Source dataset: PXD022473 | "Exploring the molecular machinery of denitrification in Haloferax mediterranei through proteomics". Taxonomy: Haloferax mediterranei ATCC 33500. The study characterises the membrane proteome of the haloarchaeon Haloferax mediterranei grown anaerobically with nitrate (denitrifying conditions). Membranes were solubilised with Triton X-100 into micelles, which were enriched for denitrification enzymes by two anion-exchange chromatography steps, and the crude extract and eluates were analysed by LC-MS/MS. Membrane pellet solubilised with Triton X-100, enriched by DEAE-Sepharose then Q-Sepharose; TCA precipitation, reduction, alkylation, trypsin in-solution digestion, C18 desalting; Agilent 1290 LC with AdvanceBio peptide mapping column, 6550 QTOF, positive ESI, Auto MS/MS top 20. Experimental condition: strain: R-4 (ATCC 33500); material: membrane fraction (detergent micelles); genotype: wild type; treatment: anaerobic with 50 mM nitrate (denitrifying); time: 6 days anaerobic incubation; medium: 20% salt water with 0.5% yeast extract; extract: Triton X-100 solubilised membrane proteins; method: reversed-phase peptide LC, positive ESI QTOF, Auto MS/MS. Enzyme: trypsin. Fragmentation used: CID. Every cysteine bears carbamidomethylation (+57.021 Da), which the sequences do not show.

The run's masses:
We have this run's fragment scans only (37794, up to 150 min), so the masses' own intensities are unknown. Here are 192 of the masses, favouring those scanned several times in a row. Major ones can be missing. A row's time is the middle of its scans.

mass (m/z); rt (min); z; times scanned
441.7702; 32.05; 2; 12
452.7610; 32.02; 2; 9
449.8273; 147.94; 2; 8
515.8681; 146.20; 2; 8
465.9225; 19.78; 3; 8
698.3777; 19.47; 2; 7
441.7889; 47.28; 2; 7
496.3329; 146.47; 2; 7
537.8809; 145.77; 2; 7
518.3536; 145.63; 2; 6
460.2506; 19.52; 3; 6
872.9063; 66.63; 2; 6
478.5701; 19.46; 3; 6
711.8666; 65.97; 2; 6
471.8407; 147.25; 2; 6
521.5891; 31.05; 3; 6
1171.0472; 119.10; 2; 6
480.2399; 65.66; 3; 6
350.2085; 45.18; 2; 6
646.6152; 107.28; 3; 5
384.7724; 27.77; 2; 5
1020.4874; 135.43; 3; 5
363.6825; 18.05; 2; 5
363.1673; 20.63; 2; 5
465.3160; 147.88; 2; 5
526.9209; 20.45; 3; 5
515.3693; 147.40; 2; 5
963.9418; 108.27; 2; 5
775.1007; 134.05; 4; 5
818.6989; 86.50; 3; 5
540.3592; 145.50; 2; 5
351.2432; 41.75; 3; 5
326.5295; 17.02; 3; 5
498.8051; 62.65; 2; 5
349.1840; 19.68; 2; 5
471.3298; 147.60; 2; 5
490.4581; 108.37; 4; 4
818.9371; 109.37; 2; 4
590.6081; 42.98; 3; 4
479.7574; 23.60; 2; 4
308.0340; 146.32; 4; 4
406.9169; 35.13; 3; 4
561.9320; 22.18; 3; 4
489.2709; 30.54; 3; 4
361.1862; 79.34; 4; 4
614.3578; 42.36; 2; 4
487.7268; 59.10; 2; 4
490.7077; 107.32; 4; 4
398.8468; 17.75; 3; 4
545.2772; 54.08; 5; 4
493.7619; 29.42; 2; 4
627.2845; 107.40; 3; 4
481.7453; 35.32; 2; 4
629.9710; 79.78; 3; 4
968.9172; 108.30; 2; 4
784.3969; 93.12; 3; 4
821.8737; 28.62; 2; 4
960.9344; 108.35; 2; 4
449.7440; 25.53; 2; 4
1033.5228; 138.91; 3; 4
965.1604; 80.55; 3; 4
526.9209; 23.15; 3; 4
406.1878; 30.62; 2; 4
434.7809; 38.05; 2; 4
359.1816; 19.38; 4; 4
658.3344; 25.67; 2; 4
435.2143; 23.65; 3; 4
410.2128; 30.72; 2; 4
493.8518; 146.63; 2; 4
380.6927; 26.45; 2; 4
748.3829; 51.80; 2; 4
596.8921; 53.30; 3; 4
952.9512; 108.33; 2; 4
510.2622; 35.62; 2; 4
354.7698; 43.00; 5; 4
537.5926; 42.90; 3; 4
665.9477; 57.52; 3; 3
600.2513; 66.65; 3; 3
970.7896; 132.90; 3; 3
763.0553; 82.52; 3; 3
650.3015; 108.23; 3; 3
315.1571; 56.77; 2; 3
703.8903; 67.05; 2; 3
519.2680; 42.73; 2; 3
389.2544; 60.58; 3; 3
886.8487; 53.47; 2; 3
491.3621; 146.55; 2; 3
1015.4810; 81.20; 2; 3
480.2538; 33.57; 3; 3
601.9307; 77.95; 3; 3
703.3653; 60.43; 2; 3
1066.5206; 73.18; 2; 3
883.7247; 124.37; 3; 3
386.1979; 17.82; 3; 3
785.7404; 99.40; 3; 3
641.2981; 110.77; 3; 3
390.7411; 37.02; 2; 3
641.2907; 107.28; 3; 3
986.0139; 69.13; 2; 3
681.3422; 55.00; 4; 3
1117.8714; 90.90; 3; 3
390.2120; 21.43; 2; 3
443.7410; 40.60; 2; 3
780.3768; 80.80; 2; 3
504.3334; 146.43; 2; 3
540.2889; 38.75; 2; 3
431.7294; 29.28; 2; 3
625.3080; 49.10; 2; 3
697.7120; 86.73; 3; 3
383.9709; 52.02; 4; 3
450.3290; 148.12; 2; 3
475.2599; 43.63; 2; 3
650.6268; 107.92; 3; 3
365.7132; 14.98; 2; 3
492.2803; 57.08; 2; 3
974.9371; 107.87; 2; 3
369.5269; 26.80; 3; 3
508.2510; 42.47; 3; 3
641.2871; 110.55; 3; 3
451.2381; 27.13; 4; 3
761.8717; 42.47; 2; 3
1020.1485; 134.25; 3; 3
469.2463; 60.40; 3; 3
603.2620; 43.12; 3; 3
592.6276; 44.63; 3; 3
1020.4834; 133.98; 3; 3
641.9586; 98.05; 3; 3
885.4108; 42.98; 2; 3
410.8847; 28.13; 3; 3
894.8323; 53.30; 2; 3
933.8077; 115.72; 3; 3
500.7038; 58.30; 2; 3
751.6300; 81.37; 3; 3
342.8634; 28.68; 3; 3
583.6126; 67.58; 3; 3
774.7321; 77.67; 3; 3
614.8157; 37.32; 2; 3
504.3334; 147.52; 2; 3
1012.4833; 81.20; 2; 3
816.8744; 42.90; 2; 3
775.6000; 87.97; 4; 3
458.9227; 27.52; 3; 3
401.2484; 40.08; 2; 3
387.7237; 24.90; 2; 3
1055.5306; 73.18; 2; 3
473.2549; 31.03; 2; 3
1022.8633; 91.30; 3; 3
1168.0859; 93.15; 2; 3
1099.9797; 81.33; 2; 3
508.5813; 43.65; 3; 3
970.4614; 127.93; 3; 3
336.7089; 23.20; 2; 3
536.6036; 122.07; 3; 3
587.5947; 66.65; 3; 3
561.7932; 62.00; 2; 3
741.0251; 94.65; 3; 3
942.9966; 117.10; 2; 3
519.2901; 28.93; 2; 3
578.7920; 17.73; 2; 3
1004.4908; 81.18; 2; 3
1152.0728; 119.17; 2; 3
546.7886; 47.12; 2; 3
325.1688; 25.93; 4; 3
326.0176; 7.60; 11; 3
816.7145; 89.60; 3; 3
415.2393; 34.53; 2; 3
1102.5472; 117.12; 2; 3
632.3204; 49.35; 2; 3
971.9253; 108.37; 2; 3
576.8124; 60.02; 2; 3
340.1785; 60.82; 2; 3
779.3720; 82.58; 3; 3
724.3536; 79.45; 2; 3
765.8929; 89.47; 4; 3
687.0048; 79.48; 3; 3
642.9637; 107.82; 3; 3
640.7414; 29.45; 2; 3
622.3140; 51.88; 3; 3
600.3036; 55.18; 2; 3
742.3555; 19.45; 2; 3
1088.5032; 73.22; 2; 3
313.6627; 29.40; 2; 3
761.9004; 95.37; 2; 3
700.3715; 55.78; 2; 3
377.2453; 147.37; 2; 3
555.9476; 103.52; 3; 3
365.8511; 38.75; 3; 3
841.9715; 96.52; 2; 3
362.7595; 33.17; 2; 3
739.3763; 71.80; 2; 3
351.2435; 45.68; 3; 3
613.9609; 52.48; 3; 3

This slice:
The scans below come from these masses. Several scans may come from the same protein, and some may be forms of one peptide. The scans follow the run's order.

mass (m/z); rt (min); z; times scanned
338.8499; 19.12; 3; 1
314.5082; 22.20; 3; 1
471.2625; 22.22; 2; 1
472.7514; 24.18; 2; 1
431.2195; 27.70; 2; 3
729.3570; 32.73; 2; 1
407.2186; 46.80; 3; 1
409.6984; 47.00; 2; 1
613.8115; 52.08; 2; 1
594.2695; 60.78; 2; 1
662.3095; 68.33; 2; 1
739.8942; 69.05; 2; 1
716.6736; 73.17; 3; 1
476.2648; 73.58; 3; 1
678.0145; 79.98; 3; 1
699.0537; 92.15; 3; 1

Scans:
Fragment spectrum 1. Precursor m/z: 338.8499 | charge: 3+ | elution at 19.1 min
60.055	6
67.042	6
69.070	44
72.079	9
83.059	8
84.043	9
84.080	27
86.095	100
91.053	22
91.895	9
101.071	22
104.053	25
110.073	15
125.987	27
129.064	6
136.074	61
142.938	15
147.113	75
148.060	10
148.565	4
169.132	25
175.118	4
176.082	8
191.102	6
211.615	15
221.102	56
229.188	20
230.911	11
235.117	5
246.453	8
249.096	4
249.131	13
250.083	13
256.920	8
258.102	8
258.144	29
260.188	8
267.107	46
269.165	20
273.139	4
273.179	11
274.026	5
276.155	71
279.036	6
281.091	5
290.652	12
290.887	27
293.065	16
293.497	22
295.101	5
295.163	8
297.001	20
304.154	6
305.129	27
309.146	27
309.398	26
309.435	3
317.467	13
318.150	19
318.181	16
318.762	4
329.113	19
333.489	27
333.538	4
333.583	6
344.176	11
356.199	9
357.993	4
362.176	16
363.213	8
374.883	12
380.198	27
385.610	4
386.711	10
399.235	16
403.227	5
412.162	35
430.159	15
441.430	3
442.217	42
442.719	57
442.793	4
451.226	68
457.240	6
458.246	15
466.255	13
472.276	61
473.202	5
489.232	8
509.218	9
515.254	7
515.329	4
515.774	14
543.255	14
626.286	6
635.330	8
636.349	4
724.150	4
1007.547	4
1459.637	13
Ion assignments: 147.113: y1; 276.155: y2; 472.276: y4; 451.226: y7²⁺; 543.255: b4; 258.144: y2-H2O; 442.217: y7-H2O²⁺; 489.232: internal YPVE; 72.079: imm V; 84.043: imm E-H2O; 84.080: imm K-NH3; 86.095: imm L/I; 110.073: imm H; 136.074: imm Y
Proposed sequence: IEHYPVEK
Match confidence: high, 98%
Also possible: nothing close

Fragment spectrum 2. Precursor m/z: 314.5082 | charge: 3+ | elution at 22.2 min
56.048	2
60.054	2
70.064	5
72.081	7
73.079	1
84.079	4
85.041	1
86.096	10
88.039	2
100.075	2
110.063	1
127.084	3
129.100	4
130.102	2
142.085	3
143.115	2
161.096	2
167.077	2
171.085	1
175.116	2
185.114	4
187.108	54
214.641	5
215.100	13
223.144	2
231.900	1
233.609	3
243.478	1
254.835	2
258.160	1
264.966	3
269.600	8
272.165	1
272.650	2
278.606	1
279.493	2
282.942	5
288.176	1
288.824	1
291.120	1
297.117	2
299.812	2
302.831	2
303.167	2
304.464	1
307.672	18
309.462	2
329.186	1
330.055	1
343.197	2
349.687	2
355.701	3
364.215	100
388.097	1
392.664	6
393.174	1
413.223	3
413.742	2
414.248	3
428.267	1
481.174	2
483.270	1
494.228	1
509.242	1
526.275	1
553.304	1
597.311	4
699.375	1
Ion assignments: 175.116: y1; 272.165: y2; 428.267: y3; 214.641: y3²⁺; 307.672: y5²⁺; 364.215: y6²⁺; 413.742: y7²⁺; 215.100: b2; 526.275: y4-NH3; 597.311: y5-NH3; 355.701: y6-NH3²⁺; 88.039: a1; 187.108: a2; 70.064: imm P; 72.081: imm V; 86.096: imm L/I
Proposed sequence: DVLADRPR
Match confidence: fairly high, 85%
Also possible: nothing close

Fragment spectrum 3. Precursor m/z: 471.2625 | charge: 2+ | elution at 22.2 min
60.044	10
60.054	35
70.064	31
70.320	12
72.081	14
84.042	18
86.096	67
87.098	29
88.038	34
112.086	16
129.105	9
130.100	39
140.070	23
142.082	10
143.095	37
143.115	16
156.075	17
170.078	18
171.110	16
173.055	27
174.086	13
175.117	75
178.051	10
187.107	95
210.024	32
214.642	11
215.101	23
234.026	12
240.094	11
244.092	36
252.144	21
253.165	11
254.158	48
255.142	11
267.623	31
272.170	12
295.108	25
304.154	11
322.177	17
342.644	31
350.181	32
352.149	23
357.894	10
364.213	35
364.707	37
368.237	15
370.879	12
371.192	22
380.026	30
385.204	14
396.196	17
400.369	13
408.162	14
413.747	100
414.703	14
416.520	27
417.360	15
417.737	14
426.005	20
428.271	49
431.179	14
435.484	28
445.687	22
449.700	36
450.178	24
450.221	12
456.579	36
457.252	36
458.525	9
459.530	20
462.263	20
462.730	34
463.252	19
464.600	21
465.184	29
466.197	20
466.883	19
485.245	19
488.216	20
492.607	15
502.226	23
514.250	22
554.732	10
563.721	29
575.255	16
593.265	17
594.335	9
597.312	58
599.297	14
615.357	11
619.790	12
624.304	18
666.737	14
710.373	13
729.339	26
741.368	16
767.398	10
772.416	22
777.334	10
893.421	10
The same neutral mass as scan 2, in a different charge state and at about the same time. Shared peaks include scan 2's b2, y1, y2, y3, y6²⁺ and y7²⁺.
Ion assignments: 175.117: y1; 272.170: y2; 428.271: y3; 364.213: y6²⁺; 413.747: y7²⁺; 215.101: b2; 514.250: b5; 767.398: b7; 254.158: y2-H2O; 255.142: y2-NH3; 597.312: y5-NH3; 88.038: a1; 187.107: a2; 462.263: precursor-H2O²⁺; 70.064: imm P; 72.081: imm V; 86.096: imm L/I; 112.086: imm R-NH3
Proposed sequence: DVLADRPR
Match confidence: fairly high, 95%
Also possible: nothing close

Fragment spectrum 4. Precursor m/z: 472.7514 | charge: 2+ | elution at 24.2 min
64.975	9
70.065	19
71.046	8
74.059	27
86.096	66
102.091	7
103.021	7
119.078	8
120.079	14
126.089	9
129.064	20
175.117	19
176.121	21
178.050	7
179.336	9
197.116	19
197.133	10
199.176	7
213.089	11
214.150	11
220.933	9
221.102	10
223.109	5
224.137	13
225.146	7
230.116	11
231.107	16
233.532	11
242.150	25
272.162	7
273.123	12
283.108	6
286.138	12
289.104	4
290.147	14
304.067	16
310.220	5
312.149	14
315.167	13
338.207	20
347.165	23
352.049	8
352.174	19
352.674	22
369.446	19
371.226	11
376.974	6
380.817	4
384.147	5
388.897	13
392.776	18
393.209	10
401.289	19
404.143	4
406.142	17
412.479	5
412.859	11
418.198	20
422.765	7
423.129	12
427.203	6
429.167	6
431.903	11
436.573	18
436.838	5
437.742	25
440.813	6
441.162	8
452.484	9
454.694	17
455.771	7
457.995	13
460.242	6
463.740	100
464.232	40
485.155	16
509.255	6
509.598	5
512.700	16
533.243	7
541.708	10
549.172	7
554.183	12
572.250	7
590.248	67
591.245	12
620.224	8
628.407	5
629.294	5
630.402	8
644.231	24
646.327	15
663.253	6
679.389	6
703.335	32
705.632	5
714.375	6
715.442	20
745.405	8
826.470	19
Ion assignments: 175.117: y1; 290.147: y2; 347.165: y3; 418.198: y4; 590.248: y6; 703.335: y7; 352.174: y7²⁺; 242.150: b2; 273.123: y2-NH3; 572.250: y6-H2O; 224.137: b2-H2O; 338.207: b3-NH3; 463.740: precursor-H2O²⁺; 464.232: precursor-NH3²⁺; 286.138: internal IGD; 86.096: imm L/I
Proposed sequence: QLIGDAGDR
Match confidence: fairly high, 90%
Also possible: nothing close

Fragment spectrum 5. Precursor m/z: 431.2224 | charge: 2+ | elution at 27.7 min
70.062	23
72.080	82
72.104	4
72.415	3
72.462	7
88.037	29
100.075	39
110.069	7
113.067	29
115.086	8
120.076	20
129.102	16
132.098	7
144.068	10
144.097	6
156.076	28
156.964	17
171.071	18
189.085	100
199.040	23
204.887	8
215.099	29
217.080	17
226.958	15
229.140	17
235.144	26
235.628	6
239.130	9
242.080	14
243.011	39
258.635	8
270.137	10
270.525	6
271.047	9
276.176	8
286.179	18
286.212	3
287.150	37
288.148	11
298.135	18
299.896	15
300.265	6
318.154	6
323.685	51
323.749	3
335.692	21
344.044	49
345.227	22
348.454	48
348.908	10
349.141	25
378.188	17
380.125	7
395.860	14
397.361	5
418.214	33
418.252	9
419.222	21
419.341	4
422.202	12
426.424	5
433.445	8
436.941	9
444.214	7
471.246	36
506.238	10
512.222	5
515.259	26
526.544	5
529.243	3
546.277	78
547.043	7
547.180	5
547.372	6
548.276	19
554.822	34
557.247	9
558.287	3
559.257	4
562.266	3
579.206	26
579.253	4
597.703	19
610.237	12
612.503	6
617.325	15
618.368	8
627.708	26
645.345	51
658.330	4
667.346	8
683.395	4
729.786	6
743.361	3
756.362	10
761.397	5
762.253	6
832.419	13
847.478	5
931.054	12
Ion assignments: 418.214: y3; 546.277: y4; 645.345: y5; 217.080: b2; 444.214: b4; 529.243: y4-NH3; 298.135: b3-H2O; 189.085: a2; 422.202: precursor-H2O²⁺; 515.259: internal TVQW; 72.080: imm V
Proposed sequence: DTVQWGR
Match confidence: low, 55%
Also possible: nothing close

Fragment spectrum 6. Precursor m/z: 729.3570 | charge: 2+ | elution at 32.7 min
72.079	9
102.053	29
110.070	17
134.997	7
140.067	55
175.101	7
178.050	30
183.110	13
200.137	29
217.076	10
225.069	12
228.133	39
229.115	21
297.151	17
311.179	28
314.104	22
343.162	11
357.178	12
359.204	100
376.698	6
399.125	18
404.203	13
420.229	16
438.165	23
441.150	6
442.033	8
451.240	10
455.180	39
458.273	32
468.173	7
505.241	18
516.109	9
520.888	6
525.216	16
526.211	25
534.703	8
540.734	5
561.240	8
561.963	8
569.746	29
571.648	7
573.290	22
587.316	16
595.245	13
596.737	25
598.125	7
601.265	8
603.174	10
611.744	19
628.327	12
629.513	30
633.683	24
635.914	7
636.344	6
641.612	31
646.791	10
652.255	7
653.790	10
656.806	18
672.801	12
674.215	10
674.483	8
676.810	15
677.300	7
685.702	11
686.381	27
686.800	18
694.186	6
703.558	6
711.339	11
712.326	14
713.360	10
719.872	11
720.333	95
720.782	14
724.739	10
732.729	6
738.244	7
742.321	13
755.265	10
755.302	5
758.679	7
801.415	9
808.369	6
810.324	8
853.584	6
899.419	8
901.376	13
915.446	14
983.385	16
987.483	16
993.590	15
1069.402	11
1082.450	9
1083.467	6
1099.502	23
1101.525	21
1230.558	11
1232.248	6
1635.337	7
Ion assignments: 359.204: y3; 458.273: y4; 587.316: y5; 686.381: y6; 801.415: y7; 915.446: y8; 1101.525: y10; 1230.558: y11; 228.133: b2; 357.178: b3; 1099.502: b10; 656.806: y12-NH3²⁺; 455.180: b4-NH3; 526.211: b5-NH3; 983.385: b9-NH3; 1082.450: b10-NH3; 200.137: a2; 720.333: precursor-H2O²⁺; 72.079: imm V
Proposed sequence: QVEDANDVEVPSR
Match confidence: fairly high, 90%
Also possible: nothing close

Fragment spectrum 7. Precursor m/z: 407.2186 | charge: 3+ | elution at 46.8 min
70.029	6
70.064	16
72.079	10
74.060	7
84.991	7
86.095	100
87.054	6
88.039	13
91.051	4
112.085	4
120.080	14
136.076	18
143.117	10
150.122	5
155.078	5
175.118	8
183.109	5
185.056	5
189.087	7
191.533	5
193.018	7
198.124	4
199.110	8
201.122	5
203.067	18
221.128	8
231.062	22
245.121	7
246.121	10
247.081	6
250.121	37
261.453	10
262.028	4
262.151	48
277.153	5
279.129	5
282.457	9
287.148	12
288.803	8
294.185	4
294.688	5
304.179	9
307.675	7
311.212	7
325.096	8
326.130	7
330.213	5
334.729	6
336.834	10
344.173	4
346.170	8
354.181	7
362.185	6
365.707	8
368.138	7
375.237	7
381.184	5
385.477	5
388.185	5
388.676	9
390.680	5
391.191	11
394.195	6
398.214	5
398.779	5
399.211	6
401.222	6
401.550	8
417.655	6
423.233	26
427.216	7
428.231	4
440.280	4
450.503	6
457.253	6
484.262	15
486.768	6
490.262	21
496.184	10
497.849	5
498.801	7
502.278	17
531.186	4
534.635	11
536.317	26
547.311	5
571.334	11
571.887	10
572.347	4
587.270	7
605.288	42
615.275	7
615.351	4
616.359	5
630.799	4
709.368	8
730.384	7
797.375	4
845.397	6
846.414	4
Ion assignments: 175.118: y1; 262.151: y2; 375.237: y3; 490.262: y4; 605.288: y5; 304.179: b2; 401.222: b3; 201.122: b3²⁺; 502.278: b4; 615.351: b5; 730.384: b6; 245.121: y2-NH3; 587.270: y5-H2O; 287.148: b2-NH3; 484.262: b4-H2O; 401.550: precursor-NH3³⁺; 427.216: internal PTLD; 70.064: imm P; 74.060: imm T; 86.095: imm L/I; 88.039: imm D; 120.080: imm F
Proposed sequence: FRPTLDDISR
Match confidence: high, 99%
Also possible: nothing close

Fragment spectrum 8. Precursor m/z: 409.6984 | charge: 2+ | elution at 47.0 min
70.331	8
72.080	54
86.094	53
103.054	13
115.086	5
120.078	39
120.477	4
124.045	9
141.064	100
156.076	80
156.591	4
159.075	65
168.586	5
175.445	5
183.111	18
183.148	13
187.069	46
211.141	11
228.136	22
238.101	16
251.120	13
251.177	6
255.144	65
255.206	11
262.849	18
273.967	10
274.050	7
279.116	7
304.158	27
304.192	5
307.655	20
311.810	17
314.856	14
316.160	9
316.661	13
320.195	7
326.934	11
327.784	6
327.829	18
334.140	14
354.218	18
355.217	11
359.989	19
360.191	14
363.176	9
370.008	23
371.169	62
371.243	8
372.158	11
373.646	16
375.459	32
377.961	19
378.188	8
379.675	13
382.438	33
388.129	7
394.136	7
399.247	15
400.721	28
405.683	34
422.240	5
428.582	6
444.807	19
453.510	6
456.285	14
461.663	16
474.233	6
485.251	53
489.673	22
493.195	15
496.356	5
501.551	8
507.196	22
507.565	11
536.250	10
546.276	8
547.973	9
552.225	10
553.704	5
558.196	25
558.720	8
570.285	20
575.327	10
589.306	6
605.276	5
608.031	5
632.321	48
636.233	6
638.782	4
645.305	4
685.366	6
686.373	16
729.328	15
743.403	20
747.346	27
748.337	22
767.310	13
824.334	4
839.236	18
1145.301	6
Ion assignments: 156.076: y1; 255.144: y2; 354.218: y3; 485.251: y4; 632.321: y5; 316.661: y5²⁺; 747.346: y6; 187.069: b2; 334.140: b3; 729.328: y6-H2O; 645.305: b6-H2O; 159.075: a2; 72.080: imm V
Proposed sequence: ADFMVVH
Match confidence: high, 99%
Also possible: nothing close

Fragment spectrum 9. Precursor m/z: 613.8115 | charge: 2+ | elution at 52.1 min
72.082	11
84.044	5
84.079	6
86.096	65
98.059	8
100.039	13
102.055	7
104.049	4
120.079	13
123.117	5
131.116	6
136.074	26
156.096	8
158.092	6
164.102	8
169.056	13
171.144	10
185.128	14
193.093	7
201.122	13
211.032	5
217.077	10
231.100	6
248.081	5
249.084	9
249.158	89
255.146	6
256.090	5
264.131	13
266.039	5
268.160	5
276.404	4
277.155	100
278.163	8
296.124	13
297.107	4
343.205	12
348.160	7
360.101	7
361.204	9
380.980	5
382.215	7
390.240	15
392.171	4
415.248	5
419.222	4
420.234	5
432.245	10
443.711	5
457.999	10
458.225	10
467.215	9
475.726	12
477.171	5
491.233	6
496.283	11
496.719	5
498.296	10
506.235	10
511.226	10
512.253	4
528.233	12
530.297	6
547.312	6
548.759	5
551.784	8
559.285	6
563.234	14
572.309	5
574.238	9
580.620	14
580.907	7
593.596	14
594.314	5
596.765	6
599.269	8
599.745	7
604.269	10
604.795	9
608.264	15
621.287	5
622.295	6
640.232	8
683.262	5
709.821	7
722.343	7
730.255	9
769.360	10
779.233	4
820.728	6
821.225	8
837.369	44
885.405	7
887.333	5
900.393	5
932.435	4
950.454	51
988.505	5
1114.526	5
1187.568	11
Ion assignments: 343.205: y3; 458.225: y4; 621.287: y5; 722.343: y6; 837.369: y7; 950.454: y8; 475.726: y8²⁺; 277.155: b2; 390.240: b3; 769.360: b6; 158.092: y1-NH3; 255.146: y2-NH3; 604.269: y5-NH3; 932.435: y8-H2O; 467.215: y8-NH3²⁺; 548.759: y9-NH3²⁺; 249.158: a2; 604.795: precursor-H2O²⁺; 86.096: imm L/I; 136.074: imm Y
Proposed sequence: LYLDTYDAPR
Match confidence: high, 99%
Also possible: nothing close

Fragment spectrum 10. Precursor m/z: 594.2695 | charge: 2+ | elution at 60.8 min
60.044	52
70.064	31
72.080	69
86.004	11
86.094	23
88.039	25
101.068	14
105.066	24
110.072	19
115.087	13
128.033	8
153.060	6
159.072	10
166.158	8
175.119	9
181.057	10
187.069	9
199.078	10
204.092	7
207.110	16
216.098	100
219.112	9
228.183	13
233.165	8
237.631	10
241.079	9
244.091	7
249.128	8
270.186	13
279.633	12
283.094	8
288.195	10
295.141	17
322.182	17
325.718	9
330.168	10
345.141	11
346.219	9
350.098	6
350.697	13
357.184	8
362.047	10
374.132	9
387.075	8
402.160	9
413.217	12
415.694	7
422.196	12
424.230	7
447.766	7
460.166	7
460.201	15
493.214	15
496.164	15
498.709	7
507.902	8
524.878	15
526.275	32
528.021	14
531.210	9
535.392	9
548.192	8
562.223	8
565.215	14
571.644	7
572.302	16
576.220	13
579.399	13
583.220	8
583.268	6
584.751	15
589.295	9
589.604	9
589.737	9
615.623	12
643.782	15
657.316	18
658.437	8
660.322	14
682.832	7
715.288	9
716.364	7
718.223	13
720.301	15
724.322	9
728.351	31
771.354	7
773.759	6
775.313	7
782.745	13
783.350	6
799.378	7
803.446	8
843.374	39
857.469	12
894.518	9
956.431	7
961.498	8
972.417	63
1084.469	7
Ion assignments: 175.119: y1; 322.182: y2; 526.275: y4; 657.316: y5; 728.351: y6; 843.374: y7; 422.196: y7²⁺; 972.417: y8; 216.098: b2; 345.141: b3; 460.166: b4; 531.210: b5; 60.044: a1; 88.039: imm D
Proposed sequence: SQEDAMGFFR
Match confidence: fairly high, 90%
Also possible: nothing close

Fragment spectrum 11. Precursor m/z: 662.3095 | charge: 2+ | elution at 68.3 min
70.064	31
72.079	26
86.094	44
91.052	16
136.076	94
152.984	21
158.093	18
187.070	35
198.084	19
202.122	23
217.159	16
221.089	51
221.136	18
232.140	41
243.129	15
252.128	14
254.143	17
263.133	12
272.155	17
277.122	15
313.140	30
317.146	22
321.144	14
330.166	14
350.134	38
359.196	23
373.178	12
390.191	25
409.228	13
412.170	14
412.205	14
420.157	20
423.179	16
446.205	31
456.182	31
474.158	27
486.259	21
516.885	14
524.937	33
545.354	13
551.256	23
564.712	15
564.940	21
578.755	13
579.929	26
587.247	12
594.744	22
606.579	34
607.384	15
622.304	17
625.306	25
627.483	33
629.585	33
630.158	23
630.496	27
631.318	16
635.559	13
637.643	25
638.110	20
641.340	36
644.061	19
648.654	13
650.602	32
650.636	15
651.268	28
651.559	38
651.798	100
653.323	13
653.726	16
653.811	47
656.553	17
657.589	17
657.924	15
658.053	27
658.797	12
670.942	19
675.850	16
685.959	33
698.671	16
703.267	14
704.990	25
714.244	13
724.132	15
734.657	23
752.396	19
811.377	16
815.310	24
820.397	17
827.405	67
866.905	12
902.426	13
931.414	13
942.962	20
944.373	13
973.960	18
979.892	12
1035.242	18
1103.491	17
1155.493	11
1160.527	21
Ion assignments: 232.140: y2; 641.340: y5; 827.405: y7; 1160.527: y10; 221.089: b2; 350.134: b3; 158.093: y1-NH3; 72.079: imm V; 136.076: imm Y
Proposed sequence: YGEFGEFYVGR
Match confidence: high, 99%
Also possible: nothing close

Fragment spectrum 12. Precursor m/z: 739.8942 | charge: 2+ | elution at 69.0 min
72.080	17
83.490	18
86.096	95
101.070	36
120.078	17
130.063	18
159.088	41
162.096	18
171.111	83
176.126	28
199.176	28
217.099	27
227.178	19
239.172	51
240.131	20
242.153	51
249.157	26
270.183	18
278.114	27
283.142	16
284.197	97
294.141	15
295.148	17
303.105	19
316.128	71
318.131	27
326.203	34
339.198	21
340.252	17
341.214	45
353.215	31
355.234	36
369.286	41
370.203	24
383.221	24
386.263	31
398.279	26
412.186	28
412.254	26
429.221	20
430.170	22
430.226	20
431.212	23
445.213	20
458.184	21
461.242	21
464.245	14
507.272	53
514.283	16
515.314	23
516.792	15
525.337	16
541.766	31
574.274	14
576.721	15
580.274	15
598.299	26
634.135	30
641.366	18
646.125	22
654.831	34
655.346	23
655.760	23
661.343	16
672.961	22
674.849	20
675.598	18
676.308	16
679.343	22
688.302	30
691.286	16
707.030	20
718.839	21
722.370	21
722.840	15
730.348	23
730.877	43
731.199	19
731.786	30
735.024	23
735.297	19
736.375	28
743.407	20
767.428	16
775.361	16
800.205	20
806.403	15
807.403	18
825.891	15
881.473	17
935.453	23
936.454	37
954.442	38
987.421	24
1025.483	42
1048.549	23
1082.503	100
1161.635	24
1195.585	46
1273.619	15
Ion assignments: 507.272: y4; 736.375: y6; 954.442: y8; 1025.483: y9; 1082.503: y10; 541.766: y10²⁺; 1195.585: y11; 598.299: y11²⁺; 654.831: y12²⁺; 171.111: b2; 284.197: b3; 525.337: b6; 743.407: b8; 936.454: y8-H2O; 730.877: precursor-H2O²⁺; 355.234: internal AIIG; 72.080: imm V; 86.096: imm L/I; 101.070: imm Q; 120.078: imm F
Proposed sequence: VAIIGASMTQFGQR
Match confidence: high, 99%
Also possible: nothing close

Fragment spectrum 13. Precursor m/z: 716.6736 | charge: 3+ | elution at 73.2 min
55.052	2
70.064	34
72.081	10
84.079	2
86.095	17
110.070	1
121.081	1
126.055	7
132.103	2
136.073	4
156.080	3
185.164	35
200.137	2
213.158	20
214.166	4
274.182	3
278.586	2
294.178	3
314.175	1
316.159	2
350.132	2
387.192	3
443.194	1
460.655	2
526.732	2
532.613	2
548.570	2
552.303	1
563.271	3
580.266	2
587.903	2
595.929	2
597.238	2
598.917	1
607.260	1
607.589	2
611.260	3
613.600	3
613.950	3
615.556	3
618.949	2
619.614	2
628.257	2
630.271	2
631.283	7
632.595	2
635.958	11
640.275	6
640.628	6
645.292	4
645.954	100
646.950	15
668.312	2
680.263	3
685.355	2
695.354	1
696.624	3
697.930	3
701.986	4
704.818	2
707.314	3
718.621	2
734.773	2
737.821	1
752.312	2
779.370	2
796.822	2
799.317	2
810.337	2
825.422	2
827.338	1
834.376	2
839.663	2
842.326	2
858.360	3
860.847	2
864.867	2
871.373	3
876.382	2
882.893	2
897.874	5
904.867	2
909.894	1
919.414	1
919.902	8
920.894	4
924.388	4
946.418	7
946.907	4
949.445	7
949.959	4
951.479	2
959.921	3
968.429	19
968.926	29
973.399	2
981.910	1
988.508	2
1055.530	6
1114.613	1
Ion assignments: none
Proposed sequence: no peptide assigned

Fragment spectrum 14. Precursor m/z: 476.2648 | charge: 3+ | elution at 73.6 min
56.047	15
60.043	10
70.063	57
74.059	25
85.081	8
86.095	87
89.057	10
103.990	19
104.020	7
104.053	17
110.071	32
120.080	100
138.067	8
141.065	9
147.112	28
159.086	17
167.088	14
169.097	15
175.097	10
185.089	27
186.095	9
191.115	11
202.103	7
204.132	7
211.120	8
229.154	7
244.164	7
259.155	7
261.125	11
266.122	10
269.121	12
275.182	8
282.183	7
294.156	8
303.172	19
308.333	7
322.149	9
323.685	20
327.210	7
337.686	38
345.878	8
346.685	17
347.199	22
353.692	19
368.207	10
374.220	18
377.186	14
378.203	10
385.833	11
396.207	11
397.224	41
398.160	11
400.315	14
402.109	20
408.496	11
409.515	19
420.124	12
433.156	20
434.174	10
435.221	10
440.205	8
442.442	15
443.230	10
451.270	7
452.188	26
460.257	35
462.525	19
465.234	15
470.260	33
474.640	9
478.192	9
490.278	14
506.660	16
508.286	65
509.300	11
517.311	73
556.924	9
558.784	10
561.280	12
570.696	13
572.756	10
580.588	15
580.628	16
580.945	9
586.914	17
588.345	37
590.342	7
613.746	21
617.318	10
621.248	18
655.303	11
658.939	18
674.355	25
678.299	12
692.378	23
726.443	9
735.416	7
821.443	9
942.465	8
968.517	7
Ion assignments: 347.199: y3; 517.311: y5; 259.155: y5²⁺; 588.345: y6; 735.416: y7; 368.207: y7²⁺; 460.257: y9²⁺; 294.156: b3; 508.286: b5; 303.172: b6²⁺; 692.378: b7; 346.685: b7²⁺; 377.186: b4-H2O; 490.278: b5-H2O; 674.355: b7-H2O; 337.686: b7-H2O²⁺; 821.443: b8-H2O; 470.260: precursor-H2O³⁺; 70.063: imm P; 74.059: imm T; 86.095: imm L/I; 110.071: imm H; 120.080: imm F
Proposed sequence: HGVTLPSFAGLTAR
Match confidence: high, 99%
Also possible: nothing close

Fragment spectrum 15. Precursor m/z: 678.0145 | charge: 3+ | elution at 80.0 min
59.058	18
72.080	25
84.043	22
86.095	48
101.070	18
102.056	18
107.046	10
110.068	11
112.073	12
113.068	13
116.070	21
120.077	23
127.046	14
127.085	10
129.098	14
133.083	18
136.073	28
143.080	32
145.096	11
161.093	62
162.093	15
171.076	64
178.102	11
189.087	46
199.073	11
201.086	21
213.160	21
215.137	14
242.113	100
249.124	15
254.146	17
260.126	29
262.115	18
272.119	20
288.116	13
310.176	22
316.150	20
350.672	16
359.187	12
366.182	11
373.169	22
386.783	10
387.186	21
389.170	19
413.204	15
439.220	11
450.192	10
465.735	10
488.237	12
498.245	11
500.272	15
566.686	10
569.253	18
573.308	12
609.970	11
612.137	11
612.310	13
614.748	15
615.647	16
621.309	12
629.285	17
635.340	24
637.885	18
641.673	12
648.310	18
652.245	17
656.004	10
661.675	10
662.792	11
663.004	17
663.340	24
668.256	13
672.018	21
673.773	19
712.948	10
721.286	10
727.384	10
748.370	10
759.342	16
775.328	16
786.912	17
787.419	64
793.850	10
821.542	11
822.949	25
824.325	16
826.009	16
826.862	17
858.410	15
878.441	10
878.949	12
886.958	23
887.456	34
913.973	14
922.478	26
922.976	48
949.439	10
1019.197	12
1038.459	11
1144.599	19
Ion assignments: 310.176: y2; 439.220: y3; 635.340: y5; 1144.599: y10; 786.912: y14²⁺; 886.958: y16²⁺; 922.478: y17²⁺; 189.087: b2; 260.126: b3; 389.170: b4; 727.384: y13-H2O²⁺; 878.441: y16-NH3²⁺; 913.973: y17-NH3²⁺; 171.076: b2-H2O; 242.113: b3-H2O; 161.093: a2; 672.018: precursor-H2O³⁺; 316.150: internal TDV; 373.169: internal TAEA; 387.186: internal ATDV; 72.080: imm V; 86.095: imm L/I; 102.056: imm E; 136.073: imm Y; 878.949: y16-NH3²⁺ M+1; 887.456: y16²⁺ M+1; 922.976: y17²⁺ M+1
Proposed sequence: STAEATDVIASLTHPVEYK
Match confidence: fairly high, 90%
Also possible: nothing close

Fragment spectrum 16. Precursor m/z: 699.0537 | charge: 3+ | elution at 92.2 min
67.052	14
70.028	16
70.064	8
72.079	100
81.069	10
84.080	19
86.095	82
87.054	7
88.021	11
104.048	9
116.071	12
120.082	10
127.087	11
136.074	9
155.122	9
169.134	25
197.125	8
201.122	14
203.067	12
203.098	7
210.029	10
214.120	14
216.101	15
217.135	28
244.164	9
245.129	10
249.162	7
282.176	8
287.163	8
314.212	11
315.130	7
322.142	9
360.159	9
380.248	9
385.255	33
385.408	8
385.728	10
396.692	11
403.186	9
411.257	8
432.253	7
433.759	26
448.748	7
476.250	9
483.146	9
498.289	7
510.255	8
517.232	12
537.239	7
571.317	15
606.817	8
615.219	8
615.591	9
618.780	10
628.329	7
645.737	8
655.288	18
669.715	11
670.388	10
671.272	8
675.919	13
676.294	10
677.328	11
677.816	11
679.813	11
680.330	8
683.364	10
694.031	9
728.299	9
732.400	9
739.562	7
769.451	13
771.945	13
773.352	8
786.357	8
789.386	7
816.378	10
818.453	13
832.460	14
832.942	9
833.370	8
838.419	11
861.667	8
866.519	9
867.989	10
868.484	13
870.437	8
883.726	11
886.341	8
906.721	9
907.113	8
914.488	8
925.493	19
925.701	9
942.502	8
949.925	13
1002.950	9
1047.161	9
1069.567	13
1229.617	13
Ion assignments: 385.255: y3; 571.317: y5; 670.388: y6; 769.451: y7; 866.519: y8; 433.759: y8²⁺; 914.488: b8; 1229.617: b11; 448.748: b8-H2O²⁺; 70.064: imm P; 72.079: imm V; 84.080: imm K-NH3; 86.095: imm L/I
Proposed sequence: KEVDLETVLDSPVVADPLR
Match confidence: fairly high, 90%
Also possible: nothing close

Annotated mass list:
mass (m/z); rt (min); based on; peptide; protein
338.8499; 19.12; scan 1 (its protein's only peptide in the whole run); IEHYPVEK; trxA (rests on one peptide)
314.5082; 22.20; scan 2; DVLADRPR; Heme-binding protein (I3R5Y9)
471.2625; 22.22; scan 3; DVLADRPR; Heme-binding protein (I3R5Y9)
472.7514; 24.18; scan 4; QLIGDAGDR; phaAa
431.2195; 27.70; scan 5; DTVQWGR (uncertain); Heme-binding protein (I3R5Y9), if the peptide is right
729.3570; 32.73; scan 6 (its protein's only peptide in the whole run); QVEDANDVEVPSR; Smc operon protein (I3R2B1) (rests on one peptide)
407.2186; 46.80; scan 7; FRPTLDDISR; Heme-binding protein (I3R5Y9)
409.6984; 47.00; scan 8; ADFMVVH; Heme-binding protein (I3R5Y9)
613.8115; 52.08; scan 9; LYLDTYDAPR; phaAa
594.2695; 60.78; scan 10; SQEDAMGFFR; Heme-binding protein (I3R5Y9)
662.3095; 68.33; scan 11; YGEFGEFYVGR; Heme-binding protein (I3R5Y9)
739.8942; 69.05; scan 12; VAIIGASMTQFGQR; phaAa
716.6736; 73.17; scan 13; unlabelled; -
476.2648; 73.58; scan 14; HGVTLPSFAGLTAR; phaAa
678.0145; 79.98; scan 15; STAEATDVIASLTHPVEYK; phaAa
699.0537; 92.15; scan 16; KEVDLETVLDSPVVADPLR; phaAa

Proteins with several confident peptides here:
- Scans 2, 3, 7, 8, 10 and 11: 5 peptides of Heme-binding protein (HFX_1953, I3R5Y9). These scans cover residues 68-84, 232-242, 477-486 and 499-506 of its 511 residues. Scan 5 may belong here too.
- Scans 4, 9, 12, 14, 15 and 16: 6 peptides of 3-ketoacyl-CoA thiolase (phaAa, I3R3D1). These scans cover residues 4-17, 118-160, 184-202 and 348-356 of its 383 residues.